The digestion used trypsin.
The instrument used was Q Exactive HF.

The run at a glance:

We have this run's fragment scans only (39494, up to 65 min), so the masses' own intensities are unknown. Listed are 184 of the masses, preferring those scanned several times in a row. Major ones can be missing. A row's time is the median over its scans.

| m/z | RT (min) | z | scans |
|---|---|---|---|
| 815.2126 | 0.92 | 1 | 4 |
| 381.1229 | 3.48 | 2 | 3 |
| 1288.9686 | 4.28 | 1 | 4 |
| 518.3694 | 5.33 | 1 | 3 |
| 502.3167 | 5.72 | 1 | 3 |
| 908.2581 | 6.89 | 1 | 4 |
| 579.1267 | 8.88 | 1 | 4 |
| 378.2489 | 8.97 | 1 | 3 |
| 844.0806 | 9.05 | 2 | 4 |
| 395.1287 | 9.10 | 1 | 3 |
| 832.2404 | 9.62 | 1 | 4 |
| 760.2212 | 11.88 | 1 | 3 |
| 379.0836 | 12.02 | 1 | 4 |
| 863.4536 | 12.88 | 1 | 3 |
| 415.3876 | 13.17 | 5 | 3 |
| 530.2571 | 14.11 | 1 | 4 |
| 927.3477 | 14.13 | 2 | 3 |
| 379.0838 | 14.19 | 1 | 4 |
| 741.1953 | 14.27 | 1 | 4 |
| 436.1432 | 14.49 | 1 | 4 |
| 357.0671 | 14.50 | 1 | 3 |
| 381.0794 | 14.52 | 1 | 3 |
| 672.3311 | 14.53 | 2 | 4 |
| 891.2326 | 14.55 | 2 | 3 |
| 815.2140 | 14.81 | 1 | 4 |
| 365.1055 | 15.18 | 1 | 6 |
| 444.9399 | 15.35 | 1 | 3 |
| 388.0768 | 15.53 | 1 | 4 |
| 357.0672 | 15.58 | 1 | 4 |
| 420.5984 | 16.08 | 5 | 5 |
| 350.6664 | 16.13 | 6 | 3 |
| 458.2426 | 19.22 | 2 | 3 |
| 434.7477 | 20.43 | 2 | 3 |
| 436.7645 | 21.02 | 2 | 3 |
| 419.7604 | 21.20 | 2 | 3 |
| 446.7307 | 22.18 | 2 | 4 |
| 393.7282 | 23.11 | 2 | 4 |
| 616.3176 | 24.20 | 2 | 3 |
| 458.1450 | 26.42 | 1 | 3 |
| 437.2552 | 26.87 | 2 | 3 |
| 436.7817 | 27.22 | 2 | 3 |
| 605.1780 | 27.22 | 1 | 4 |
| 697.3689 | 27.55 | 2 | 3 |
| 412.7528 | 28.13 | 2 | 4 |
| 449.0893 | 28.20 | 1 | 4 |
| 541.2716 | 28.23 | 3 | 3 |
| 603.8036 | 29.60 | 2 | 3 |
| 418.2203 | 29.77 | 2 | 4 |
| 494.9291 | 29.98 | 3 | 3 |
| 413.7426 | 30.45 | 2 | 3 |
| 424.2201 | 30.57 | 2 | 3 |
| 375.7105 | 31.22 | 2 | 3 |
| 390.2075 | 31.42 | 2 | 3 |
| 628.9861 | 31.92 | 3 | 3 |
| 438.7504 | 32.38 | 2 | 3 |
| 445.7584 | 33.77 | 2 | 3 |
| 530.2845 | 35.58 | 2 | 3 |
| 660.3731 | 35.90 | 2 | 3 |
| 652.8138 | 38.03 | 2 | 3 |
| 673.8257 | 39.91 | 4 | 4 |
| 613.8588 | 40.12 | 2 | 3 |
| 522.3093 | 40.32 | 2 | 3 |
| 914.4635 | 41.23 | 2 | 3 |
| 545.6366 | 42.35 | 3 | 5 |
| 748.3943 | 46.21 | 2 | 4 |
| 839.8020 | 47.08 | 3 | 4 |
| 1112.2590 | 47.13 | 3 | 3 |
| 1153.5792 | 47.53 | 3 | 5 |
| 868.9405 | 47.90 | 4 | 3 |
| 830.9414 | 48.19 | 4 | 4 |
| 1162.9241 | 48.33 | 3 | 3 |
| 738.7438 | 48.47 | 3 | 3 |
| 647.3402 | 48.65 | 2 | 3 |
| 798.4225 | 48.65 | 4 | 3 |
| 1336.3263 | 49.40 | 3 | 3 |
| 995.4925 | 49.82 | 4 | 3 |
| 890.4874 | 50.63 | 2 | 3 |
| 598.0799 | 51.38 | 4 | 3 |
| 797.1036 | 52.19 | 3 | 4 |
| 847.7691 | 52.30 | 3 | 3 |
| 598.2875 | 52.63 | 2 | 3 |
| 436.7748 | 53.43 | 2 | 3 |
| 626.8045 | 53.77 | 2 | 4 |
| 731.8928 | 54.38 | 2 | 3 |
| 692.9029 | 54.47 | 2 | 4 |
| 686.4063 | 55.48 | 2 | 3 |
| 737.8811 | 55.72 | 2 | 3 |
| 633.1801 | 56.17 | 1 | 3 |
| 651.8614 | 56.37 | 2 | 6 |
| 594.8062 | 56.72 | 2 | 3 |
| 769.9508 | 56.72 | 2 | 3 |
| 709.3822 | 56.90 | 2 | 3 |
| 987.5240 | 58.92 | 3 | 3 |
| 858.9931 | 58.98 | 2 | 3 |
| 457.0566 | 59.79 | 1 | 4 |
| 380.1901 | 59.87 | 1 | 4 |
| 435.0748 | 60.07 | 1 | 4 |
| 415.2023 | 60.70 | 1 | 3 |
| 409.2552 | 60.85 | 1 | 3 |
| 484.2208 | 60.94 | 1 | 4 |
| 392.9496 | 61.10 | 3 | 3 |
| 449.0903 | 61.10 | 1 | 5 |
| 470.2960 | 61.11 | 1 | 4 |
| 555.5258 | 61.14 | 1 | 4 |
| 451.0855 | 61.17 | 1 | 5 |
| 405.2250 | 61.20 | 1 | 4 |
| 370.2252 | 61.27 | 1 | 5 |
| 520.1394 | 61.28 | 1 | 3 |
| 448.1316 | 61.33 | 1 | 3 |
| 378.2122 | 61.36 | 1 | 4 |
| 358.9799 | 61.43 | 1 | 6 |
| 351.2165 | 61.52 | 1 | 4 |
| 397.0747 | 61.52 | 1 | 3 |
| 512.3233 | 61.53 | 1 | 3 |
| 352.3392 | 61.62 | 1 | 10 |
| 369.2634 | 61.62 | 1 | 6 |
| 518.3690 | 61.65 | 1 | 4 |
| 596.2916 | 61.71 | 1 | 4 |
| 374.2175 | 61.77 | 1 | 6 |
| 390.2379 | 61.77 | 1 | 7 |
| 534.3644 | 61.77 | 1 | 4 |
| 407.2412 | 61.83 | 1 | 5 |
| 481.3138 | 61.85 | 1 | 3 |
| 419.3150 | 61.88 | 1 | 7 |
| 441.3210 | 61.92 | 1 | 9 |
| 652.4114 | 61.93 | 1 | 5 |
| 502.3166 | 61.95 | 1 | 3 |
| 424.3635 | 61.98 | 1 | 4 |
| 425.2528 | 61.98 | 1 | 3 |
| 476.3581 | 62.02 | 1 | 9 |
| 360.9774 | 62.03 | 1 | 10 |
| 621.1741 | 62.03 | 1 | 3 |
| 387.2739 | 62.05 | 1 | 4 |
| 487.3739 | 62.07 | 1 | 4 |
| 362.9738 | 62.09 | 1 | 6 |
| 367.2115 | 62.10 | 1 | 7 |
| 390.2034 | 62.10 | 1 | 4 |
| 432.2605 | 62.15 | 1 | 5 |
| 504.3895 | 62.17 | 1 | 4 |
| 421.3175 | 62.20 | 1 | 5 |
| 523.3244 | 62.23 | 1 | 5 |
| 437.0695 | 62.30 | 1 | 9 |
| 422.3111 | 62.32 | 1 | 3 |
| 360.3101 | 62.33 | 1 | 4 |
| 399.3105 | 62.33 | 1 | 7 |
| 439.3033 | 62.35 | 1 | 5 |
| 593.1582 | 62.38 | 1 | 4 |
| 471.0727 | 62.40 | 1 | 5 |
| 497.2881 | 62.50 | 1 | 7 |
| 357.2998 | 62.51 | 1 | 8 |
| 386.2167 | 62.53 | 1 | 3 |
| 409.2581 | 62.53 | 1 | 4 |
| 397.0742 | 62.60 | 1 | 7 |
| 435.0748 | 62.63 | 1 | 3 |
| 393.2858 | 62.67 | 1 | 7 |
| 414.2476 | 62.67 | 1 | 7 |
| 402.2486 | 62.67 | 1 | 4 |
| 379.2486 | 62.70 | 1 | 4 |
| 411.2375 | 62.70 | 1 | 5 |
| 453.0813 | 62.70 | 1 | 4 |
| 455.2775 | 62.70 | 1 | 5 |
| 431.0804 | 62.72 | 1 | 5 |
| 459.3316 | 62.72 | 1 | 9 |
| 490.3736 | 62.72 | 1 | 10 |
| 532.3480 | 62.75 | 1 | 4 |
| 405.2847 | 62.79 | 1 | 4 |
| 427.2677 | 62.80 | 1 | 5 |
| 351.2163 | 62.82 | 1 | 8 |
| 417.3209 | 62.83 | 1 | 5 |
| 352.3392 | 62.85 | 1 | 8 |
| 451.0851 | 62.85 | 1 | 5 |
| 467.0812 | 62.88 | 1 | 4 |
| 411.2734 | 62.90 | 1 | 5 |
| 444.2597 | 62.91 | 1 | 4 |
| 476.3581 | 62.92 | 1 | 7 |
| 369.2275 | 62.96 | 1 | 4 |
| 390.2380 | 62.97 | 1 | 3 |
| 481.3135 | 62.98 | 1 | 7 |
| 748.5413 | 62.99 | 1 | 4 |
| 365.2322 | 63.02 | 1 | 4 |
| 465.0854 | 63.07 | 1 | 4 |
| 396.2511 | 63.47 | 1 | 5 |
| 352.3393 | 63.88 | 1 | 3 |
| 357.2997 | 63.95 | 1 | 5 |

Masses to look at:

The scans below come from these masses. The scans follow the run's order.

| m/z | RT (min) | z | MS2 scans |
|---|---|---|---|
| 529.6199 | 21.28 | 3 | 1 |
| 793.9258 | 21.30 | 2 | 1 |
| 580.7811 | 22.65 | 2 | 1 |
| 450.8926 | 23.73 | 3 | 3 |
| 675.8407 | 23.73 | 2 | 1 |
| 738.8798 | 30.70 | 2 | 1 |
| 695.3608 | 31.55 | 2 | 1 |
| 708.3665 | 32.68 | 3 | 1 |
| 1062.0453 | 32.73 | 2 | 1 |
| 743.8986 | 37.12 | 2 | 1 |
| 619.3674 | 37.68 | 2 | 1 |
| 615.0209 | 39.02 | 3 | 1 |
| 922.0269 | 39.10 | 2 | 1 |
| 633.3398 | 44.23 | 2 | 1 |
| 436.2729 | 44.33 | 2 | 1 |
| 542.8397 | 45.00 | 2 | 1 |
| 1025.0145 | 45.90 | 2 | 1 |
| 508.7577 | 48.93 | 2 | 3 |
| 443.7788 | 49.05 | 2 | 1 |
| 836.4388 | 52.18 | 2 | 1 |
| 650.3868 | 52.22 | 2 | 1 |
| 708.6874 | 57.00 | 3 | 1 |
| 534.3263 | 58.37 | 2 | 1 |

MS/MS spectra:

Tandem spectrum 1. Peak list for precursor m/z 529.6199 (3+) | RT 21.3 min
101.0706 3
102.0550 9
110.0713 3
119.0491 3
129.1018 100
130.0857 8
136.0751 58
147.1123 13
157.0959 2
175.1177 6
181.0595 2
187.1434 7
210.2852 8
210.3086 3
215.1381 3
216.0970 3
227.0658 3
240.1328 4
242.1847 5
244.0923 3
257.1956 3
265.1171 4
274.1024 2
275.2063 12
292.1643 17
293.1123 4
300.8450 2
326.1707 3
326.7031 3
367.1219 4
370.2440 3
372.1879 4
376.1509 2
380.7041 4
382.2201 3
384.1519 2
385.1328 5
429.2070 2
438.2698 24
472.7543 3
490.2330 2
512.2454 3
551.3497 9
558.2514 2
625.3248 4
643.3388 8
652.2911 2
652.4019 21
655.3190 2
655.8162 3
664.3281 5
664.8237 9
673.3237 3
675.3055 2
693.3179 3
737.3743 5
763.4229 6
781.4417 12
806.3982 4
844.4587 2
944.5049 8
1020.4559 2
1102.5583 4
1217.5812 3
Best match: IKQDGTYETIYKK (near certain, 99%)
Labelled peaks:
y1+ 147.1123
y2+ 275.2063
y3+ 438.2698
y4+ 551.3497
y5+ 652.4019
y5++ 326.7031
y6+ 781.4417
y7+ 944.5049
y7++ 472.7543
y9+ 1102.5583
y10+ 1217.5812
y11++ 673.3237
y12++ 737.3743
b2+ 242.1847
b3+ 370.2440
b6+ 643.3388
b7+ 806.3982
y1-H2O+ 129.1018
y1-NH3+ 130.0857
y2-H2O+ 257.1956
y6-H2O+ 763.4229
y6-H2O++ 382.2201
y11-H2O++ 664.3281
y11-NH3++ 664.8237
b6-H2O+ 625.3248
int. TI-CO 187.1434
int. TI 215.1381
int. QD-CO 216.0970
int. QD 244.0923
int. TY 265.1171
int. DGT 274.1024
int. YK 292.1643
int. YE 293.1123
int. KQD 372.1879
int. KQDG 429.2070
imm. Q 101.0706
imm. E 102.0550
imm. Y 136.0751

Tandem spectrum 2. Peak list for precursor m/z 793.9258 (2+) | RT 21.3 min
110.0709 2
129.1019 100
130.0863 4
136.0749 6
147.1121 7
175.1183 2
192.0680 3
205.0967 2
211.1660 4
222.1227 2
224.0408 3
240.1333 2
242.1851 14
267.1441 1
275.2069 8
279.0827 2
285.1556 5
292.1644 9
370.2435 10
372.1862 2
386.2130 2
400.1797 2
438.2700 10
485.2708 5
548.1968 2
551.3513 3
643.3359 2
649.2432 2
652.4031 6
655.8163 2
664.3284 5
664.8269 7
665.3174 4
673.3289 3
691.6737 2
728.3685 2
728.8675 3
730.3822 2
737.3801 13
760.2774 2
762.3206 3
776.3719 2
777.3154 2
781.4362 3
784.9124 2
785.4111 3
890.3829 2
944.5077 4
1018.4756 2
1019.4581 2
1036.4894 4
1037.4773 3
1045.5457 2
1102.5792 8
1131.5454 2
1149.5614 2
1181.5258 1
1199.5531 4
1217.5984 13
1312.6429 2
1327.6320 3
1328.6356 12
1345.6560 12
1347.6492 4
Same neutral mass as scan 1, at another charge and at about the same time. Shared peaks include scan 1's y4+, y5+, y6+, y7+, y9+, y10+, y11++ and y12++.
Best match: IKQDGTYETIYKK (near certain, 99%)
Labelled peaks:
y1+ 147.1121
y2+ 275.2069
y3+ 438.2700
y4+ 551.3513
y5+ 652.4031
y6+ 781.4362
y7+ 944.5077
y8+ 1045.5457
y9+ 1102.5792
y10+ 1217.5984
y11+ 1345.6560
y11++ 673.3289
y12++ 737.3801
b2+ 242.1851
b3+ 370.2435
b4+ 485.2708
b6+ 643.3359
b9+ 1036.4894
b10+ 1149.5614
b11+ 1312.6429
y1-H2O+ 129.1019
y1-NH3+ 130.0863
y11-H2O+ 1327.6320
y11-NH3+ 1328.6356
y11-H2O++ 664.3284
y11-NH3++ 664.8269
y12-H2O++ 728.3685
y12-NH3++ 728.8675
b9-H2O+ 1018.4756
b9-NH3+ 1019.4581
precursor-H2O++ 784.9124
precursor-NH3++ 785.4111
int. YK 292.1644
int. KQD 372.1862
imm. Y 136.0749

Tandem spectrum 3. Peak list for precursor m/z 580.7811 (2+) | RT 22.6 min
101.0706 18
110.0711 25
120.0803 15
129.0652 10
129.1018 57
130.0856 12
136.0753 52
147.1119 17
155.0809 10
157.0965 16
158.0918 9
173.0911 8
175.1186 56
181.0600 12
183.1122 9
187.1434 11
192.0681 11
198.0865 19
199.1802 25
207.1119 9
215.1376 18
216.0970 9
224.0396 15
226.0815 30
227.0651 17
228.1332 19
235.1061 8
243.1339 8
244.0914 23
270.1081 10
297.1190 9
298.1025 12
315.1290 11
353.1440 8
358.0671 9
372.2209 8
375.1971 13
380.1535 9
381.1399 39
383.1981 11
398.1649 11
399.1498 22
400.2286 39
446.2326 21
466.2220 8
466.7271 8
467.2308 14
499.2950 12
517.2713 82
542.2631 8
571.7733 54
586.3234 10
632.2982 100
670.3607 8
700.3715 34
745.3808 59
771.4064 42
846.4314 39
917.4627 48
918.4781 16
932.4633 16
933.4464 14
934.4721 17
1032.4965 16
Best match: QDATLDAAAER (near certain, 99%)
Labelled peaks:
y1+ 175.1186
y3+ 375.1971
y4+ 446.2326
y5+ 517.2713
y6+ 632.2982
y7+ 745.3808
y8+ 846.4314
y9+ 917.4627
y10+ 1032.4965
b2+ 244.0914
b3+ 315.1290
y1-NH3+ 158.0918
b2-H2O+ 226.0815
b2-NH3+ 227.0651
b3-H2O+ 297.1190
b3-NH3+ 298.1025
b4-H2O+ 398.1649
b4-NH3+ 399.1498
a1+ 101.0706
a2+ 216.0970
precursor-H2O++ 571.7733
int. AT-H2O 155.0809
int. AT 173.0911
int. TL-CO 187.1434
int. TL 215.1376
Probably co-isolated: VGAYANSVPAGR (2+, m/z 581.30): b2+ 157.0965, b3+ 228.1332, y4+ 400.2286, y5+ 499.2950, y7+ 700.3715, y8+ 771.4064, y9+ 934.4721

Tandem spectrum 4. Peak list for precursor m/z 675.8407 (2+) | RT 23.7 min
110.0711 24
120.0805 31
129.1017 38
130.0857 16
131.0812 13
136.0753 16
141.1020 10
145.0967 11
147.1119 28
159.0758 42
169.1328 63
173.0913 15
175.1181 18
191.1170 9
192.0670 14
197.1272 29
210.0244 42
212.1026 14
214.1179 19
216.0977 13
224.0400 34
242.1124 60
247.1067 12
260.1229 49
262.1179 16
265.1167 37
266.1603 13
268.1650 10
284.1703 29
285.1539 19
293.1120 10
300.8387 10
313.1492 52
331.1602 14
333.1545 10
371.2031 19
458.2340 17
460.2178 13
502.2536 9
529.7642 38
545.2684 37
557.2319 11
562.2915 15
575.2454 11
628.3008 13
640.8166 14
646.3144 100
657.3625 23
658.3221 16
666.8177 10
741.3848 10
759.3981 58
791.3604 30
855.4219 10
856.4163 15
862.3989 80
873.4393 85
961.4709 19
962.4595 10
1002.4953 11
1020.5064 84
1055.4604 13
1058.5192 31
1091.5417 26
Best match: TGTAFNITSSSHK (very likely, 90%)
Labelled peaks:
y1+ 147.1119
y2+ 284.1703
y3+ 371.2031
y4+ 458.2340
y5+ 545.2684
y6+ 646.3144
y7+ 759.3981
y8+ 873.4393
y9+ 1020.5064
y10+ 1091.5417
b2+ 159.0758
b3+ 260.1229
b4+ 331.1602
y1-H2O+ 129.1017
y1-NH3+ 130.0857
y2-H2O+ 266.1603
y6-H2O+ 628.3008
y7-H2O+ 741.3848
y8-H2O+ 855.4219
y8-NH3+ 856.4163
y9-H2O+ 1002.4953
b3-H2O+ 242.1124
b4-H2O+ 313.1492
b5-H2O+ 460.2178
b6-NH3+ 575.2454
b10-H2O+ 962.4595
a2+ 131.0812
int. TA-CO 145.0967
int. TA 173.0913
int. FN 262.1179
int. AFN 333.1545
imm. H 110.0711
imm. F 120.0805

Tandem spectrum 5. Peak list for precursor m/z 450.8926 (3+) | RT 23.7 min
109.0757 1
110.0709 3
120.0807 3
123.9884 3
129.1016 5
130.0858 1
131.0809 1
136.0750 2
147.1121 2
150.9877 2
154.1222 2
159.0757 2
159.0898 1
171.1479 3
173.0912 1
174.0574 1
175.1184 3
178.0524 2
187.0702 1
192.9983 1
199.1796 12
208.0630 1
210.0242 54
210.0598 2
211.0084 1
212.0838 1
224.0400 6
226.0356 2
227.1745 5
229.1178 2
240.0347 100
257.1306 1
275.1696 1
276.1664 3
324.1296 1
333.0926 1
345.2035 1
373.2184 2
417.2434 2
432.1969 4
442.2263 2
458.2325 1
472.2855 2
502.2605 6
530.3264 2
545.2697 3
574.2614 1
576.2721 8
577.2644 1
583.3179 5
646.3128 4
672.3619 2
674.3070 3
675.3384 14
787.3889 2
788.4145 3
The same neutral mass as scan 4, in a different charge state and at about the same time. Recurring here: that scan's b2+, y1+, y4+, y5+ and y6+.
Best match: TGTAFNITSSSHK (very likely, 90%)
Labelled peaks:
y1+ 147.1121
y4+ 458.2325
y5+ 545.2697
y6+ 646.3128
b2+ 159.0757
y1-H2O+ 129.1016
y1-NH3+ 130.0858
b6-H2O+ 574.2614
a2+ 131.0809
imm. H 110.0709
imm. F 120.0807

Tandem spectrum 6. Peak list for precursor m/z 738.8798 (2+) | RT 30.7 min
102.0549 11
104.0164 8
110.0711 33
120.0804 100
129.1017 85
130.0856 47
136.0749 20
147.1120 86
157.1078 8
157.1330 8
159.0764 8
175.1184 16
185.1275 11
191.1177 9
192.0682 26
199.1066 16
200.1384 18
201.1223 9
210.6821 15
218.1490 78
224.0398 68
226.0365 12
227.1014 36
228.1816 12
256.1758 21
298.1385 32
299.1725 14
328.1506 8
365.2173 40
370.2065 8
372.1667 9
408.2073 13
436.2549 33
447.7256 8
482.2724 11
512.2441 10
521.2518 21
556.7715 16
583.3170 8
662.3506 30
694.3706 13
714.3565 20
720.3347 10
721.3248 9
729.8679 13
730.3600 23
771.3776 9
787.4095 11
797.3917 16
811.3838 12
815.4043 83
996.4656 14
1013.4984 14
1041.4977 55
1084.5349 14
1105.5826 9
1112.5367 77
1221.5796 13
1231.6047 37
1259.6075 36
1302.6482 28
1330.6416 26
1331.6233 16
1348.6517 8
Best match: RVPETMTPEAFAK (near certain, 99%)
Labelled peaks:
y1+ 147.1120
y2+ 218.1490
y3+ 365.2173
y4+ 436.2549
y6+ 662.3506
y8++ 447.7256
y11+ 1221.5796
b2+ 256.1758
b4+ 482.2724
b5+ 583.3170
b6+ 714.3565
b7+ 815.4043
b7++ 408.2073
b9+ 1041.4977
b9++ 521.2518
b10+ 1112.5367
b10++ 556.7715
b11+ 1259.6075
b12+ 1330.6416
y1-H2O+ 129.1017
y1-NH3+ 130.0856
y2-H2O+ 200.1384
y2-NH3+ 201.1223
y12-H2O+ 1302.6482
b7-H2O+ 797.3917
b9-H2O++ 512.2441
a2+ 228.1816
a7+ 787.4095
a9+ 1013.4984
a10+ 1084.5349
a11+ 1231.6047
precursor-H2O++ 729.8679
precursor-NH3++ 730.3600
int. TP 199.1066
int. PE 227.1014
int. PEA 298.1385
int. PET 328.1506
imm. E 102.0549
imm. F 120.0804

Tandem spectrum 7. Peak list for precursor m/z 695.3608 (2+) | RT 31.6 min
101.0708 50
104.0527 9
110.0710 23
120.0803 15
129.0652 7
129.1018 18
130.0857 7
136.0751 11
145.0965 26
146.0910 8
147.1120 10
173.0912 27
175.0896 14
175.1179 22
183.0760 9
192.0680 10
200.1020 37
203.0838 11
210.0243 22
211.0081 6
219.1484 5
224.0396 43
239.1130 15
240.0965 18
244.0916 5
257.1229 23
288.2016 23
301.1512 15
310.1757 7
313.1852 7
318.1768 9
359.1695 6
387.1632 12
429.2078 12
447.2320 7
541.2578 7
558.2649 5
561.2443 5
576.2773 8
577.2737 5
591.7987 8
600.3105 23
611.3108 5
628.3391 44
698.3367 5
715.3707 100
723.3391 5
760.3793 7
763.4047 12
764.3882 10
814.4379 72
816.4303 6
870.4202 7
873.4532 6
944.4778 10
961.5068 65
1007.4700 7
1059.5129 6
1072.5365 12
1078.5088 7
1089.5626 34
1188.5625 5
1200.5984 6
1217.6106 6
Best match: TAQQFVSPNEIR (near certain, 99%)
Labelled peaks:
y1+ 175.1179
y2+ 288.2016
y5+ 628.3391
y6+ 715.3707
y7+ 814.4379
y8+ 961.5068
y9+ 1089.5626
b2+ 173.0912
b3+ 301.1512
b4+ 429.2078
b5+ 576.2773
y5-NH3+ 611.3108
y8-NH3+ 944.4778
y9-NH3+ 1072.5365
y10-NH3+ 1200.5984
y10-H2O++ 600.3105
b5-H2O+ 558.2649
a2+ 145.0965
int. AQ 200.1020
int. NE 244.0916
int. QQ 257.1229
imm. Q 101.0708
imm. F 120.0803

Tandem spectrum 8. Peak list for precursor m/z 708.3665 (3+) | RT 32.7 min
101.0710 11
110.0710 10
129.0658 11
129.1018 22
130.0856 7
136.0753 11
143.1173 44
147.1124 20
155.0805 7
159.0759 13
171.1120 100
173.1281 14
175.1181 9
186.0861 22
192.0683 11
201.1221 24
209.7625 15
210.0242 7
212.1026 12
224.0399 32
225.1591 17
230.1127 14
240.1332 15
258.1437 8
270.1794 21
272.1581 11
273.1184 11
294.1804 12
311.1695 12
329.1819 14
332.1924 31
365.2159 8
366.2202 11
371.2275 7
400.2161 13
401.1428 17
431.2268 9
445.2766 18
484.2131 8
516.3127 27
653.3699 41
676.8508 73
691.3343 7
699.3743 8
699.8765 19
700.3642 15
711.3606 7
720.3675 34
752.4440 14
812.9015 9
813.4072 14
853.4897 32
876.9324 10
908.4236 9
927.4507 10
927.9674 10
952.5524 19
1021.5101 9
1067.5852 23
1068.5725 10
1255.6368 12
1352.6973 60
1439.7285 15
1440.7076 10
Best match: VAVTGAGQSPGMDVTVHAIGQK (near certain, 99%)
Labelled peaks:
y1+ 147.1124
y3+ 332.1924
y4+ 445.2766
y5+ 516.3127
y6+ 653.3699
y7+ 752.4440
y8+ 853.4897
y9+ 952.5524
y10+ 1067.5852
y12+ 1255.6368
y13+ 1352.6973
y13++ 676.8508
y14+ 1439.7285
y14++ 720.3675
y16++ 812.9015
y18++ 876.9324
y19++ 927.4507
b2+ 171.1120
b3+ 270.1794
b4+ 371.2275
y1-H2O+ 129.1018
y1-NH3+ 130.0856
y2-NH3+ 258.1437
y14-H2O++ 711.3606
a2+ 143.1173
int. GA 129.0658
int. PG 155.0805
int. TG 159.0759
int. VT-CO 173.1281
int. GQ 186.0861
int. VT 201.1221
int. TGA-H2O 212.1026
int. TGA 230.1127
int. AVT 272.1581
int. GQS 273.1184
int. AVTG 329.1819
imm. Q 101.0710
imm. H 110.0710
y16++ M+1 813.4072

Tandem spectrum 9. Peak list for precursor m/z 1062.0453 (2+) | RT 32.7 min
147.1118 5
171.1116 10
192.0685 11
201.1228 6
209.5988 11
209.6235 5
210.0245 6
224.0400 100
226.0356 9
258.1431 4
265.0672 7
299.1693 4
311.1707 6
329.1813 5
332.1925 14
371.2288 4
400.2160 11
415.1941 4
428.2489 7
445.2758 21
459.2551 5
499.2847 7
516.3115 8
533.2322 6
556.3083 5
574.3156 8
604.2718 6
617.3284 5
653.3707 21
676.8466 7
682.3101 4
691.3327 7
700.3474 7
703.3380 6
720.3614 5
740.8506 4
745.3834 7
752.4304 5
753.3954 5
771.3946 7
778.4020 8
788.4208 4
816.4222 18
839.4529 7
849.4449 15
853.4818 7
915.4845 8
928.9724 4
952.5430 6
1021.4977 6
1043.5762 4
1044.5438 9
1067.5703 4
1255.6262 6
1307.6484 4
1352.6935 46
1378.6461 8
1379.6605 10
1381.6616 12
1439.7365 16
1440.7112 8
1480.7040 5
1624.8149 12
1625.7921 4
The same neutral mass as scan 8, in a different charge state and at about the same time. Shared peaks include that scan's y8+, y9+, y10+, y12+, y13+, y13++, y14+ and y14++.
Best match: VAVTGAGQSPGMDVTVHAIGQK (near certain, 99%)
Labelled peaks:
y1+ 147.1118
y3+ 332.1925
y4+ 445.2758
y5+ 516.3115
y6+ 653.3707
y7+ 752.4304
y8+ 853.4818
y9+ 952.5430
y10+ 1067.5703
y12+ 1255.6262
y13+ 1352.6935
y13++ 676.8466
y14+ 1439.7365
y14++ 720.3614
y16+ 1624.8149
b2+ 171.1116
b4+ 371.2288
b5+ 428.2489
b6+ 499.2847
b7+ 556.3083
b9+ 771.3946
y2-NH3+ 258.1431
b9-H2O+ 753.3954
int. IGQ 299.1693
int. AVTG 329.1813

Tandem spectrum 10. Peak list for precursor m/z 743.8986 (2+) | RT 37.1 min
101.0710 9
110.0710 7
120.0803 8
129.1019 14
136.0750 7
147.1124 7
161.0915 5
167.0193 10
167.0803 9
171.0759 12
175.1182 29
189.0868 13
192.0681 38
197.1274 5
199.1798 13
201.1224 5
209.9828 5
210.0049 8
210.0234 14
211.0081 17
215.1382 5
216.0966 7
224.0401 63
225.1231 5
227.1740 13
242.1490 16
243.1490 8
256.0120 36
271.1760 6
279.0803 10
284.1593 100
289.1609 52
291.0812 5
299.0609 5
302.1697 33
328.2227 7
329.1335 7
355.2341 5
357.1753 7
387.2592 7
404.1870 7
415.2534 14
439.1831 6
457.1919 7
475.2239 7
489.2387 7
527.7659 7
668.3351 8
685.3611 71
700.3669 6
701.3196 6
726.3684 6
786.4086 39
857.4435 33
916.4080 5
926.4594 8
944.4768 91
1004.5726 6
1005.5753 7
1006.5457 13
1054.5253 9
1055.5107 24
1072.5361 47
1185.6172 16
Best match: STLLQSATPLADNR (near certain, 99%)
Labelled peaks:
y1+ 175.1182
y2+ 289.1609
y3+ 404.1870
y4+ 475.2239
y6+ 685.3611
y7+ 786.4086
y8+ 857.4435
y9+ 944.4768
y10+ 1072.5361
y11+ 1185.6172
b2+ 189.0868
b3+ 302.1697
b4+ 415.2534
y6-NH3+ 668.3351
y9-H2O+ 926.4594
y10-H2O+ 1054.5253
y10-NH3+ 1055.5107
y10-H2O++ 527.7659
b2-H2O+ 171.0759
b3-H2O+ 284.1593
a2+ 161.0915
a4+ 387.2592
int. TL-H2O 197.1274
int. LL-CO 199.1798
int. TL 215.1382
int. QS 216.0966
int. LL 227.1740
int. LQ 242.1490
int. TLL 328.2227
int. LLQ 355.2341
int. SATP 357.1753
imm. Q 101.0710

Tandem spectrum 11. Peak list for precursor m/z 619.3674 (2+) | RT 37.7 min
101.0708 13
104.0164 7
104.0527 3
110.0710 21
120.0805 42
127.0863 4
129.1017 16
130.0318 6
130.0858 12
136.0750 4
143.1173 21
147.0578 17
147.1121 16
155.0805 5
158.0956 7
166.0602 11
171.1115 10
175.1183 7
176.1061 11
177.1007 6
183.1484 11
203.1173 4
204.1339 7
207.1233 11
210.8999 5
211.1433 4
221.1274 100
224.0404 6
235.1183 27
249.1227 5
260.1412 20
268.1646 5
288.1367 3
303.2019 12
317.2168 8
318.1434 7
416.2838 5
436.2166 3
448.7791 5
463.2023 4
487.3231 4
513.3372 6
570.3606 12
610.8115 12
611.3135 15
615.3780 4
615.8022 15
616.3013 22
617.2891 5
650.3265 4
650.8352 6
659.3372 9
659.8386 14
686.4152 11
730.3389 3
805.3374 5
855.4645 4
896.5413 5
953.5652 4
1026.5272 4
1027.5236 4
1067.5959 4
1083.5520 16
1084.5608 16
Best match: AVNGPIAQAVLGK (likely, 80%); AVNGPIAQAVIGK (long shot, 15%)
Mass alone cannot separate the I and L versions.
Labelled peaks, assuming the first:
y1+ 147.1121
y2+ 204.1339
y3+ 317.2168
y4+ 416.2838
y5+ 487.3231
y6+ 615.3780
y7+ 686.4152
y9++ 448.7791
y10+ 953.5652
b2+ 171.1115
y1-H2O+ 129.1017
y1-NH3+ 130.0858
a2+ 143.1173
imm. Q 101.0708

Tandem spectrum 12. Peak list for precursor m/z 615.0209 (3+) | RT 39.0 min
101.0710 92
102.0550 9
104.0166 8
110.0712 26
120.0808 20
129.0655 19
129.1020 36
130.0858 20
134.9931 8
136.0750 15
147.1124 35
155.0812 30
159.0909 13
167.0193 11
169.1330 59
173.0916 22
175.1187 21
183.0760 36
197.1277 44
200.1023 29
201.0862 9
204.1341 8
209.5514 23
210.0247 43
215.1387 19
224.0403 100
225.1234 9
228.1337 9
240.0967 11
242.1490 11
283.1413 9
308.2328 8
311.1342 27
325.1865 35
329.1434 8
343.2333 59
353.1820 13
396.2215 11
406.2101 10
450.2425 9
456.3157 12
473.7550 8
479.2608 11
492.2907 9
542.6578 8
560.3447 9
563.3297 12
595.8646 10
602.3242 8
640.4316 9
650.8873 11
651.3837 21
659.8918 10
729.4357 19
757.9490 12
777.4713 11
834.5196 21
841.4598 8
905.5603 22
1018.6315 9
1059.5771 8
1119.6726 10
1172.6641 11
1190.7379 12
Best match: EAQPVQATLAGHALLPVK (near certain, 99%)
Labelled peaks:
y1+ 147.1124
y3+ 343.2333
y4+ 456.3157
y6+ 640.4316
y8+ 834.5196
y9+ 905.5603
y10+ 1018.6315
y11+ 1119.6726
y11++ 560.3447
y12+ 1190.7379
y12++ 595.8646
y13++ 659.8918
y15++ 757.9490
b2+ 201.0862
b3+ 329.1434
y1-H2O+ 129.1020
y1-NH3+ 130.0858
y13-H2O++ 650.8873
y13-NH3++ 651.3837
b2-H2O+ 183.0760
b3-H2O+ 311.1342
a1+ 102.0550
a2+ 173.0916
int. LAG 242.1490
int. QPV 325.1865
int. AQPV 396.2215
imm. Q 101.0710
imm. H 110.0712

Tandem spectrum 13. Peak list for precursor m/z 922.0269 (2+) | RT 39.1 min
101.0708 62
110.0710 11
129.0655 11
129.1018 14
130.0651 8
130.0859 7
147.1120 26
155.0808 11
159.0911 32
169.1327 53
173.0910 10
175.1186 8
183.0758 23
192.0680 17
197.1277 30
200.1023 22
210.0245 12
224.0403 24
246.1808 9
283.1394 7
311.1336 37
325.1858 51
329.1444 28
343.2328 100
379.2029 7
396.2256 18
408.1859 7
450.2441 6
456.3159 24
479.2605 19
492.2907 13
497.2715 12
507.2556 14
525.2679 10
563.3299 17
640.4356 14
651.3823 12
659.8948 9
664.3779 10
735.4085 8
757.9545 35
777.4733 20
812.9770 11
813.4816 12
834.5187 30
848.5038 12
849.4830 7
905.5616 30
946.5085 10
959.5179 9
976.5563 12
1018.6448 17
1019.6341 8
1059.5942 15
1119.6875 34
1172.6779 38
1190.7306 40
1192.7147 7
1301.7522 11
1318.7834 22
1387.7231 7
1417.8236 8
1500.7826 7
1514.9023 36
The same neutral mass as scan 12, in a different charge state and at about the same time. The peaks in common include that scan's y6+, y8+, y9+, y10+, y11+, y12+, y13++ and y15++.
Best match: EAQPVQATLAGHALLPVK (near certain, 99%)
Labelled peaks:
y1+ 147.1120
y2+ 246.1808
y3+ 343.2328
y4+ 456.3159
y6+ 640.4356
y8+ 834.5187
y9+ 905.5616
y10+ 1018.6448
y11+ 1119.6875
y12+ 1190.7306
y13+ 1318.7834
y13++ 659.8948
y15+ 1514.9023
y15++ 757.9545
b3+ 329.1444
b5+ 525.2679
b14+ 1387.7231
y1-H2O+ 129.1018
y1-NH3+ 130.0859
y13-NH3+ 1301.7522
y13-NH3++ 651.3823
y16-H2O++ 812.9770
y17-H2O++ 848.5038
b2-H2O+ 183.0758
b3-H2O+ 311.1336
b4-H2O+ 408.1859
b5-H2O+ 507.2556
a2+ 173.0910
a5+ 497.2715
int. AG 129.0655
int. PV-CO 169.1327
int. PV 197.1277
int. AQ 200.1023
int. QPV 325.1858
int. AQPV 396.2256
imm. Q 101.0708
imm. H 110.0710
y16-H2O++ M+1 813.4816

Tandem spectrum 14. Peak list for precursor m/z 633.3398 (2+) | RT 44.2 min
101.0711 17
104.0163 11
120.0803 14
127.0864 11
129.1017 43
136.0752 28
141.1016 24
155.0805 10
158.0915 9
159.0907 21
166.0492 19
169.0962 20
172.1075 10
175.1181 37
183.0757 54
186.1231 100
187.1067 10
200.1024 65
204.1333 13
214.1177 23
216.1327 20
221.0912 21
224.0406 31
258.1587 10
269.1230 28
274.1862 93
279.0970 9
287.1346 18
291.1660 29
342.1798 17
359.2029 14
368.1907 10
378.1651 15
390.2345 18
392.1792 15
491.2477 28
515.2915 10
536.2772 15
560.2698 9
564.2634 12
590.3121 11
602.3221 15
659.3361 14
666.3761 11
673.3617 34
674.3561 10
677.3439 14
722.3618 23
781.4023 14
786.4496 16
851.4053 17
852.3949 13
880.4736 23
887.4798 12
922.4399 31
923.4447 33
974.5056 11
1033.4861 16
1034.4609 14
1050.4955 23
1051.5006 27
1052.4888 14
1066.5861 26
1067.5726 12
Best match: AQSVVDYLVSKG (near certain, 99%)
Labelled peaks:
y2+ 204.1333
y3+ 291.1660
y4+ 390.2345
y6+ 666.3761
y7+ 781.4023
y8+ 880.4736
y10+ 1066.5861
b2+ 200.1024
b3+ 287.1346
y2-H2O+ 186.1231
y2-NH3+ 187.1067
b2-NH3+ 183.0757
b3-H2O+ 269.1230
b4-H2O+ 368.1907
a2+ 172.1075
int. VDY 378.1651
int. DYL 392.1792
int. VDYL 491.2477
imm. Q 101.0711
imm. Y 136.0752

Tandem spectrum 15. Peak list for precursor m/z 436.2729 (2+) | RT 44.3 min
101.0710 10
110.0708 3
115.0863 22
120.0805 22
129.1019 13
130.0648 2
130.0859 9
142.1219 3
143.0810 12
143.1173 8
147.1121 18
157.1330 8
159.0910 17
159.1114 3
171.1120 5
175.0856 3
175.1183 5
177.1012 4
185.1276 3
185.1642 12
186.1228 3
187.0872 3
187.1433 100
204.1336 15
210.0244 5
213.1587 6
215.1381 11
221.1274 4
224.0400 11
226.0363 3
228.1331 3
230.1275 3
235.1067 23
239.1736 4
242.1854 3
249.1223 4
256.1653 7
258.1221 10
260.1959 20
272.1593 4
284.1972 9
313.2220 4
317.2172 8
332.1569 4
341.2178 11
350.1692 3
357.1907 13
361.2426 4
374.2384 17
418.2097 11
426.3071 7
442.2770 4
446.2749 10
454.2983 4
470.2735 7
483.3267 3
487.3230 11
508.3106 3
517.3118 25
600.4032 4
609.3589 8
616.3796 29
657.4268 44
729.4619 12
Best match: AAIVAWLK (near certain, 99%)
Labelled peaks:
y1+ 147.1121
y2+ 260.1959
y3+ 446.2749
y4+ 517.3118
y5+ 616.3796
y6+ 729.4619
b2+ 143.0810
b3+ 256.1653
y1-H2O+ 129.1019
y1-NH3+ 130.0859
y2-H2O+ 242.1854
a2+ 115.0863
int. AIV 284.1972
int. VAW 357.1907
int. IVAW 470.2735
imm. W 159.0910
Probably co-isolated: TLGLLGLGK (2+, m/z 436.28): y2+ 204.1336, b2+ 215.1381, b3+ 272.1593, y3+ 317.2172, y4+ 374.2384, y5+ 487.3230, y6+ 600.4032, y7+ 657.4268

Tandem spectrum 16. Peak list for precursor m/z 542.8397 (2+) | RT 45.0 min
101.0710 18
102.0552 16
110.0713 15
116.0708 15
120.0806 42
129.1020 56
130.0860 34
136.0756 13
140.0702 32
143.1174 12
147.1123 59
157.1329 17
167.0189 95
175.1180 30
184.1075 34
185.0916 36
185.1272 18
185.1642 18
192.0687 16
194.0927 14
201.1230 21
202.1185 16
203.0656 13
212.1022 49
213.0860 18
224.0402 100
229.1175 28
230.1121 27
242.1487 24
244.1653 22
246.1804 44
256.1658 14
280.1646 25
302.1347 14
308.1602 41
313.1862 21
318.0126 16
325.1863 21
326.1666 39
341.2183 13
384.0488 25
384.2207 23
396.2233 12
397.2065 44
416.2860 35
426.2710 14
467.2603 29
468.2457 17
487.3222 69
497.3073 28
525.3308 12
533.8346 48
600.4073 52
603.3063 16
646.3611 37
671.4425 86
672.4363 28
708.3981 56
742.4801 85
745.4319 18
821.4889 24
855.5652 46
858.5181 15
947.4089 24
Best match: QTLAAIAGLVK (near certain, 99%)
Labelled peaks:
y1+ 147.1123
y2+ 246.1804
y4+ 416.2860
y5+ 487.3222
y5++ 244.1653
y6+ 600.4073
y7+ 671.4425
y8+ 742.4801
y9+ 855.5652
b2+ 230.1121
y1-H2O+ 129.1020
y1-NH3+ 130.0860
b2-H2O+ 212.1022
b2-NH3+ 213.0860
b3-H2O+ 325.1863
b3-NH3+ 326.1666
b4-H2O+ 396.2233
b4-NH3+ 397.2065
b5-H2O+ 467.2603
b5-NH3+ 468.2457
b8-H2O+ 708.3981
b9-H2O+ 821.4889
a1+ 101.0710
a2+ 202.1185
precursor-H2O++ 533.8346
int. LA-CO 157.1329
int. LA 185.1272
int. IAG 242.1487
int. LAA 256.1658
int. AIAG 313.1862
int. AGLV 341.2183

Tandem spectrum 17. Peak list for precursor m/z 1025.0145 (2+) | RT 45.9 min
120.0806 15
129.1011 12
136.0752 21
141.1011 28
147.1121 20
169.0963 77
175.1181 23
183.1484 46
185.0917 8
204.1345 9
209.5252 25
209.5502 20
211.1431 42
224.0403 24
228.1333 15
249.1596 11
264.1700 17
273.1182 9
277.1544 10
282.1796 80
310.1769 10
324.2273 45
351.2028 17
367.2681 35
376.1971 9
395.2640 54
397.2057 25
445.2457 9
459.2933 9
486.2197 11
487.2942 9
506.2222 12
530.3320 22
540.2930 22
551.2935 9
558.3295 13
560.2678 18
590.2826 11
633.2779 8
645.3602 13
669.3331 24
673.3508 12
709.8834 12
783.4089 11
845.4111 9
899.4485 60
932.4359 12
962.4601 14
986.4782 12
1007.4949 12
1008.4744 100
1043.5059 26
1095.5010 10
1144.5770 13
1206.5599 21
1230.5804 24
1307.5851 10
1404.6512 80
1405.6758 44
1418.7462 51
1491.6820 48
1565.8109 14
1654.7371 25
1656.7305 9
Best match: APILYSPTYGSPELYSYK (near certain, 99%)
Labelled peaks:
y1+ 147.1121
y2+ 310.1769
y3+ 397.2057
y4+ 560.2678
y5+ 673.3508
y7+ 899.4485
y8+ 986.4782
y9+ 1043.5059
y10+ 1206.5599
y12+ 1404.6512
y13+ 1491.6820
y14+ 1654.7371
b2+ 169.0963
b3+ 282.1796
b4+ 395.2640
b5+ 558.3295
b6+ 645.3602
y1-H2O+ 129.1011
b3-H2O+ 264.1700
a2+ 141.1011
a4+ 367.2681
a5+ 530.3320
int. PI-CO 183.1484
int. SP 185.0917
int. PI 211.1431
int. LY-CO 249.1596
int. LY 277.1544
int. PIL 324.2273
int. PTYGS 506.2222
int. PELYS 590.2826
imm. Y 136.0752

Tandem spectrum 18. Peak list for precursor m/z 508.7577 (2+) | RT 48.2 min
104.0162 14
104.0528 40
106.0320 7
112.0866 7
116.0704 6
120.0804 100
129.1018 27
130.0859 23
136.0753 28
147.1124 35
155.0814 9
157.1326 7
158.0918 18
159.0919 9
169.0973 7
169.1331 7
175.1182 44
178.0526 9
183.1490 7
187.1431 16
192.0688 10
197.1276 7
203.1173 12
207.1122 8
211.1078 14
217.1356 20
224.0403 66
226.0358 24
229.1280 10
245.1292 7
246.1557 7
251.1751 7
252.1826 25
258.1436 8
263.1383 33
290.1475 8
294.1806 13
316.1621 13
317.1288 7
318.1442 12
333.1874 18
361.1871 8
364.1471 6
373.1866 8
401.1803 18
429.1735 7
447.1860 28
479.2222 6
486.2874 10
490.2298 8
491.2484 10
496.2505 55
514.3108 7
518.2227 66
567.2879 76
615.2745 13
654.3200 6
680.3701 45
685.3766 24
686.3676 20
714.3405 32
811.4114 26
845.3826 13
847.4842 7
Best match: unidentified

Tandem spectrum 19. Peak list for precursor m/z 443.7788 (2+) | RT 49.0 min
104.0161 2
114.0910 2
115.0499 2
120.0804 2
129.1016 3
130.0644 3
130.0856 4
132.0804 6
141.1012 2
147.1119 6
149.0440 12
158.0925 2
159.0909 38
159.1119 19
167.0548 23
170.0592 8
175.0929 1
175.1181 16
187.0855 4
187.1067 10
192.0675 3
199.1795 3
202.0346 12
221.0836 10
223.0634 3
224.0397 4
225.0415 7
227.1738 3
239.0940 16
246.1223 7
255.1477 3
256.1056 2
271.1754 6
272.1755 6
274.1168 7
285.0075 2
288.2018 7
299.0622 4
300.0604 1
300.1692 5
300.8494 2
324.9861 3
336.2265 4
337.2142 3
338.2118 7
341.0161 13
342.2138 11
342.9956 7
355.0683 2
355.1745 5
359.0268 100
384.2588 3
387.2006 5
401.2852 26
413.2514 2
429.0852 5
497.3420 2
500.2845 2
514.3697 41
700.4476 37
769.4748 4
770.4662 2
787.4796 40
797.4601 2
Best match: VSWLLIR (near certain, 98%)
Labelled peaks:
y1+ 175.1181
y2+ 288.2018
y3+ 401.2852
y4+ 514.3697
y5+ 700.4476
y6+ 787.4796
b2+ 187.1067
y1-NH3+ 158.0925
y2-NH3+ 271.1754
y3-NH3+ 384.2588
y4-NH3+ 497.3420
y5-NH3++ 342.2138
y6-H2O+ 769.4748
b3-H2O+ 355.1745
a2+ 159.1119
int. LL-CO 199.1795
int. LL 227.1738
int. SW-CO 246.1223
int. SW-H2O 256.1056
int. WL-CO 272.1755
int. SW 274.1168
int. WL 300.1692
int. SWL 387.2006
int. WLL 413.2514
int. SWLL 500.2845
imm. W 159.0909

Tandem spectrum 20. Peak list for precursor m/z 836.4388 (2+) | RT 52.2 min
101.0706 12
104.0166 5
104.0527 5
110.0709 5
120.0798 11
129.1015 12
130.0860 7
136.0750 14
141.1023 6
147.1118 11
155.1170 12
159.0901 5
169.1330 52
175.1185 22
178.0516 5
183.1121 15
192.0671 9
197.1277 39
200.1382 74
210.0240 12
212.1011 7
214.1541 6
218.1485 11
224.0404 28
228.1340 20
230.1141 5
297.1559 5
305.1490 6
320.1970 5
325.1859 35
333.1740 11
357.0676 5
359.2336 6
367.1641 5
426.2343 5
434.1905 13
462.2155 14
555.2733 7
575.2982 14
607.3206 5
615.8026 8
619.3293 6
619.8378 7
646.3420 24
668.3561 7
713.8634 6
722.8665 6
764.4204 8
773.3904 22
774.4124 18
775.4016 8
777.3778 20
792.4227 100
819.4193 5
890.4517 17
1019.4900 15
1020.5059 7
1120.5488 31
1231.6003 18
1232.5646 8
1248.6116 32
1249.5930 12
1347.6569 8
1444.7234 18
Best match: NLPVQTELMALEDAK (near certain, 99%)
Labelled peaks:
y1+ 147.1118
y2+ 218.1485
y3+ 333.1740
y4+ 462.2155
y5+ 575.2982
y6+ 646.3420
y7+ 777.3778
y8+ 890.4517
y9+ 1019.4900
y10+ 1120.5488
y11+ 1248.6116
y12+ 1347.6569
y13+ 1444.7234
y13++ 722.8665
b2+ 228.1340
b3+ 325.1859
y1-H2O+ 129.1015
y1-NH3+ 130.0860
y11-H2O++ 615.8026
y13-H2O++ 713.8634
a2+ 200.1382
int. PV-CO 169.1330
int. PV 197.1277
int. QT-H2O 212.1011
int. QT 230.1141
int. PVQT 426.2343
int. PVQTE 555.2733
int. PVQTEL 668.3561
imm. Q 101.0706
imm. M 104.0527

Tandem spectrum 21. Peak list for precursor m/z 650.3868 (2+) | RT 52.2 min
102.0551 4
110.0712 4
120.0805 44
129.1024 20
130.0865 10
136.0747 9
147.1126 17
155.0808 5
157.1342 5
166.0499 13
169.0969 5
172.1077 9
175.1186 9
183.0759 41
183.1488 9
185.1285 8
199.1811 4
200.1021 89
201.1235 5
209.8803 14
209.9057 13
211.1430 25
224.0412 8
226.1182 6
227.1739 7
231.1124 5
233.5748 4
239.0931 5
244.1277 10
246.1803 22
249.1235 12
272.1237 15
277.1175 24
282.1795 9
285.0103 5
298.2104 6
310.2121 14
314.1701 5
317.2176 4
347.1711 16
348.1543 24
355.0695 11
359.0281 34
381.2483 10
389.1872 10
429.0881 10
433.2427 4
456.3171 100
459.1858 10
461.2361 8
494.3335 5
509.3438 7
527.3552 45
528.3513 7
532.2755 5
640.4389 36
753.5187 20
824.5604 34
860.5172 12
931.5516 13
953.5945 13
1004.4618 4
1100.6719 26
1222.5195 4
Best match: AQFEALIAPLVK (near certain, 99%)
Labelled peaks:
y1+ 147.1126
y2+ 246.1803
y4+ 456.3171
y5+ 527.3552
y6+ 640.4389
y7+ 753.5187
y8+ 824.5604
y9+ 953.5945
y10+ 1100.6719
b2+ 200.1021
b3+ 347.1711
y1-H2O+ 129.1024
y1-NH3+ 130.0865
b2-NH3+ 183.0759
b4-NH3+ 459.1858
a2+ 172.1077
int. AL-CO 157.1342
int. AP 169.0969
int. PL-CO 183.1488
int. AL 185.1285
int. LI-CO 199.1811
int. PL 211.1430
int. LI 227.1739
int. FE-CO 249.1235
int. FE 277.1175
int. IAP 282.1795
int. ALI 298.2104
int. PLV 310.2121
int. EAL 314.1701
int. FEA 348.1543
int. APLV 381.2483
int. FEAL 461.2361
imm. E 102.0551
imm. F 120.0805

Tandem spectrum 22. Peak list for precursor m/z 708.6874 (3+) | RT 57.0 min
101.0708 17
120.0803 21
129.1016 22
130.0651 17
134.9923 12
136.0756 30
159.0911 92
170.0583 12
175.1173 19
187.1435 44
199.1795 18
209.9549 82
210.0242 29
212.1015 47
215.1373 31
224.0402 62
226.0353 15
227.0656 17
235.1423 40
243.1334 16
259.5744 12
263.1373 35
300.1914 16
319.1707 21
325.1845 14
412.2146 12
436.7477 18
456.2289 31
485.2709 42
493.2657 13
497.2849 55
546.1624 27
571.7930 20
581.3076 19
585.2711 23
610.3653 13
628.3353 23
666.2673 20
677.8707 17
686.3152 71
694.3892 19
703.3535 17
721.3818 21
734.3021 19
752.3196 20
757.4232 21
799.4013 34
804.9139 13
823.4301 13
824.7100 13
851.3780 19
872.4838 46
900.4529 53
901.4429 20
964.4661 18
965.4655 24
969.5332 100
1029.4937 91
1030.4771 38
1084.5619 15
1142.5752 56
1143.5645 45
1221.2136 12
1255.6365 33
Best match: QDDPNLSVIIETLTEHGSR (near certain, 99%)
Labelled peaks:
y1+ 175.1173
y3+ 319.1707
y4+ 456.2289
y5+ 585.2711
y6+ 686.3152
y7+ 799.4013
y8+ 900.4529
y9+ 1029.4937
y10+ 1142.5752
y10++ 571.7930
y11++ 628.3353
y12++ 677.8707
y13++ 721.3818
b2-NH3+ 227.0656
b6-NH3+ 666.2673
b7-H2O+ 752.3196
b8-H2O+ 851.3780
b9-H2O+ 964.4661
b9-NH3+ 965.4655
a1+ 101.0708
int. LSV 300.1914
int. PNL 325.1845
int. PNLS 412.2146

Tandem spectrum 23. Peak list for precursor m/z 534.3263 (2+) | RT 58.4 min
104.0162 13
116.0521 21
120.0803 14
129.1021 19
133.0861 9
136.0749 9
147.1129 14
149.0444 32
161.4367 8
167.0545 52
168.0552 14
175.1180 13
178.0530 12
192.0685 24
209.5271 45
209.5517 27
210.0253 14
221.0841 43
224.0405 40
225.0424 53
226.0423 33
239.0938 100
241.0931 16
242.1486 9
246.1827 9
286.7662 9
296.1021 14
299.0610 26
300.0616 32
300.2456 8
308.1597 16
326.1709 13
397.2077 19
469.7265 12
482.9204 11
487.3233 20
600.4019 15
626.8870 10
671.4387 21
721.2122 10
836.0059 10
Against scan 16, the neutral mass is about 17.03 Da lighter. The peaks in common include scan 16's y1+, y2+, y5+, y6+ and y7+.
Best match: [Gln->pyro-Glu]-QTLAAIAGLVK (very likely, 90%)
Labelled peaks:
y1+ 147.1129
y2+ 246.1827
y5+ 487.3233
y6+ 600.4019
y7+ 671.4387
b3+ 326.1709
b4+ 397.2077
y1-H2O+ 129.1021
b3-H2O+ 308.1597

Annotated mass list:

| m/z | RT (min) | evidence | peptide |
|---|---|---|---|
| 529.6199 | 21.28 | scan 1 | IKQDGTYETIYKK |
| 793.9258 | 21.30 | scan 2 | IKQDGTYETIYKK |
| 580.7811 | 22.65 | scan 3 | QDATLDAAAER |
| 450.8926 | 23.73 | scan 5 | TGTAFNITSSSHK |
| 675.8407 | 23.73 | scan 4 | TGTAFNITSSSHK |
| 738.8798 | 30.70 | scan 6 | RVPETMTPEAFAK |
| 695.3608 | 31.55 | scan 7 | TAQQFVSPNEIR |
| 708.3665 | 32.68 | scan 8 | VAVTGAGQSPGMDVTVHAIGQK |
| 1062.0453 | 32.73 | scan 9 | VAVTGAGQSPGMDVTVHAIGQK |
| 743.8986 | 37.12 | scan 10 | STLLQSATPLADNR |
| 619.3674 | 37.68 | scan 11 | AVNGPIAQAVLGK (I or L uncertain) |
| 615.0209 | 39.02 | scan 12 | EAQPVQATLAGHALLPVK |
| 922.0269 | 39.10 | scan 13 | EAQPVQATLAGHALLPVK |
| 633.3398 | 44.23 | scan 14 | AQSVVDYLVSKG |
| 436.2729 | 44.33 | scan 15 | AAIVAWLK |
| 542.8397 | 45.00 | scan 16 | QTLAAIAGLVK |
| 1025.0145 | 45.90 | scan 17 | APILYSPTYGSPELYSYK |
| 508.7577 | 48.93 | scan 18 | no label |
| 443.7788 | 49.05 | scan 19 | VSWLLIR |
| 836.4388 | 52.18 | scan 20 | NLPVQTELMALEDAK |
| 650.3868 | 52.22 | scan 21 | AQFEALIAPLVK |
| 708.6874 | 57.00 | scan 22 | QDDPNLSVIIETLTEHGSR |
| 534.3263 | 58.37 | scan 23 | [Gln->pyro-Glu]-QTLAAIAGLVK |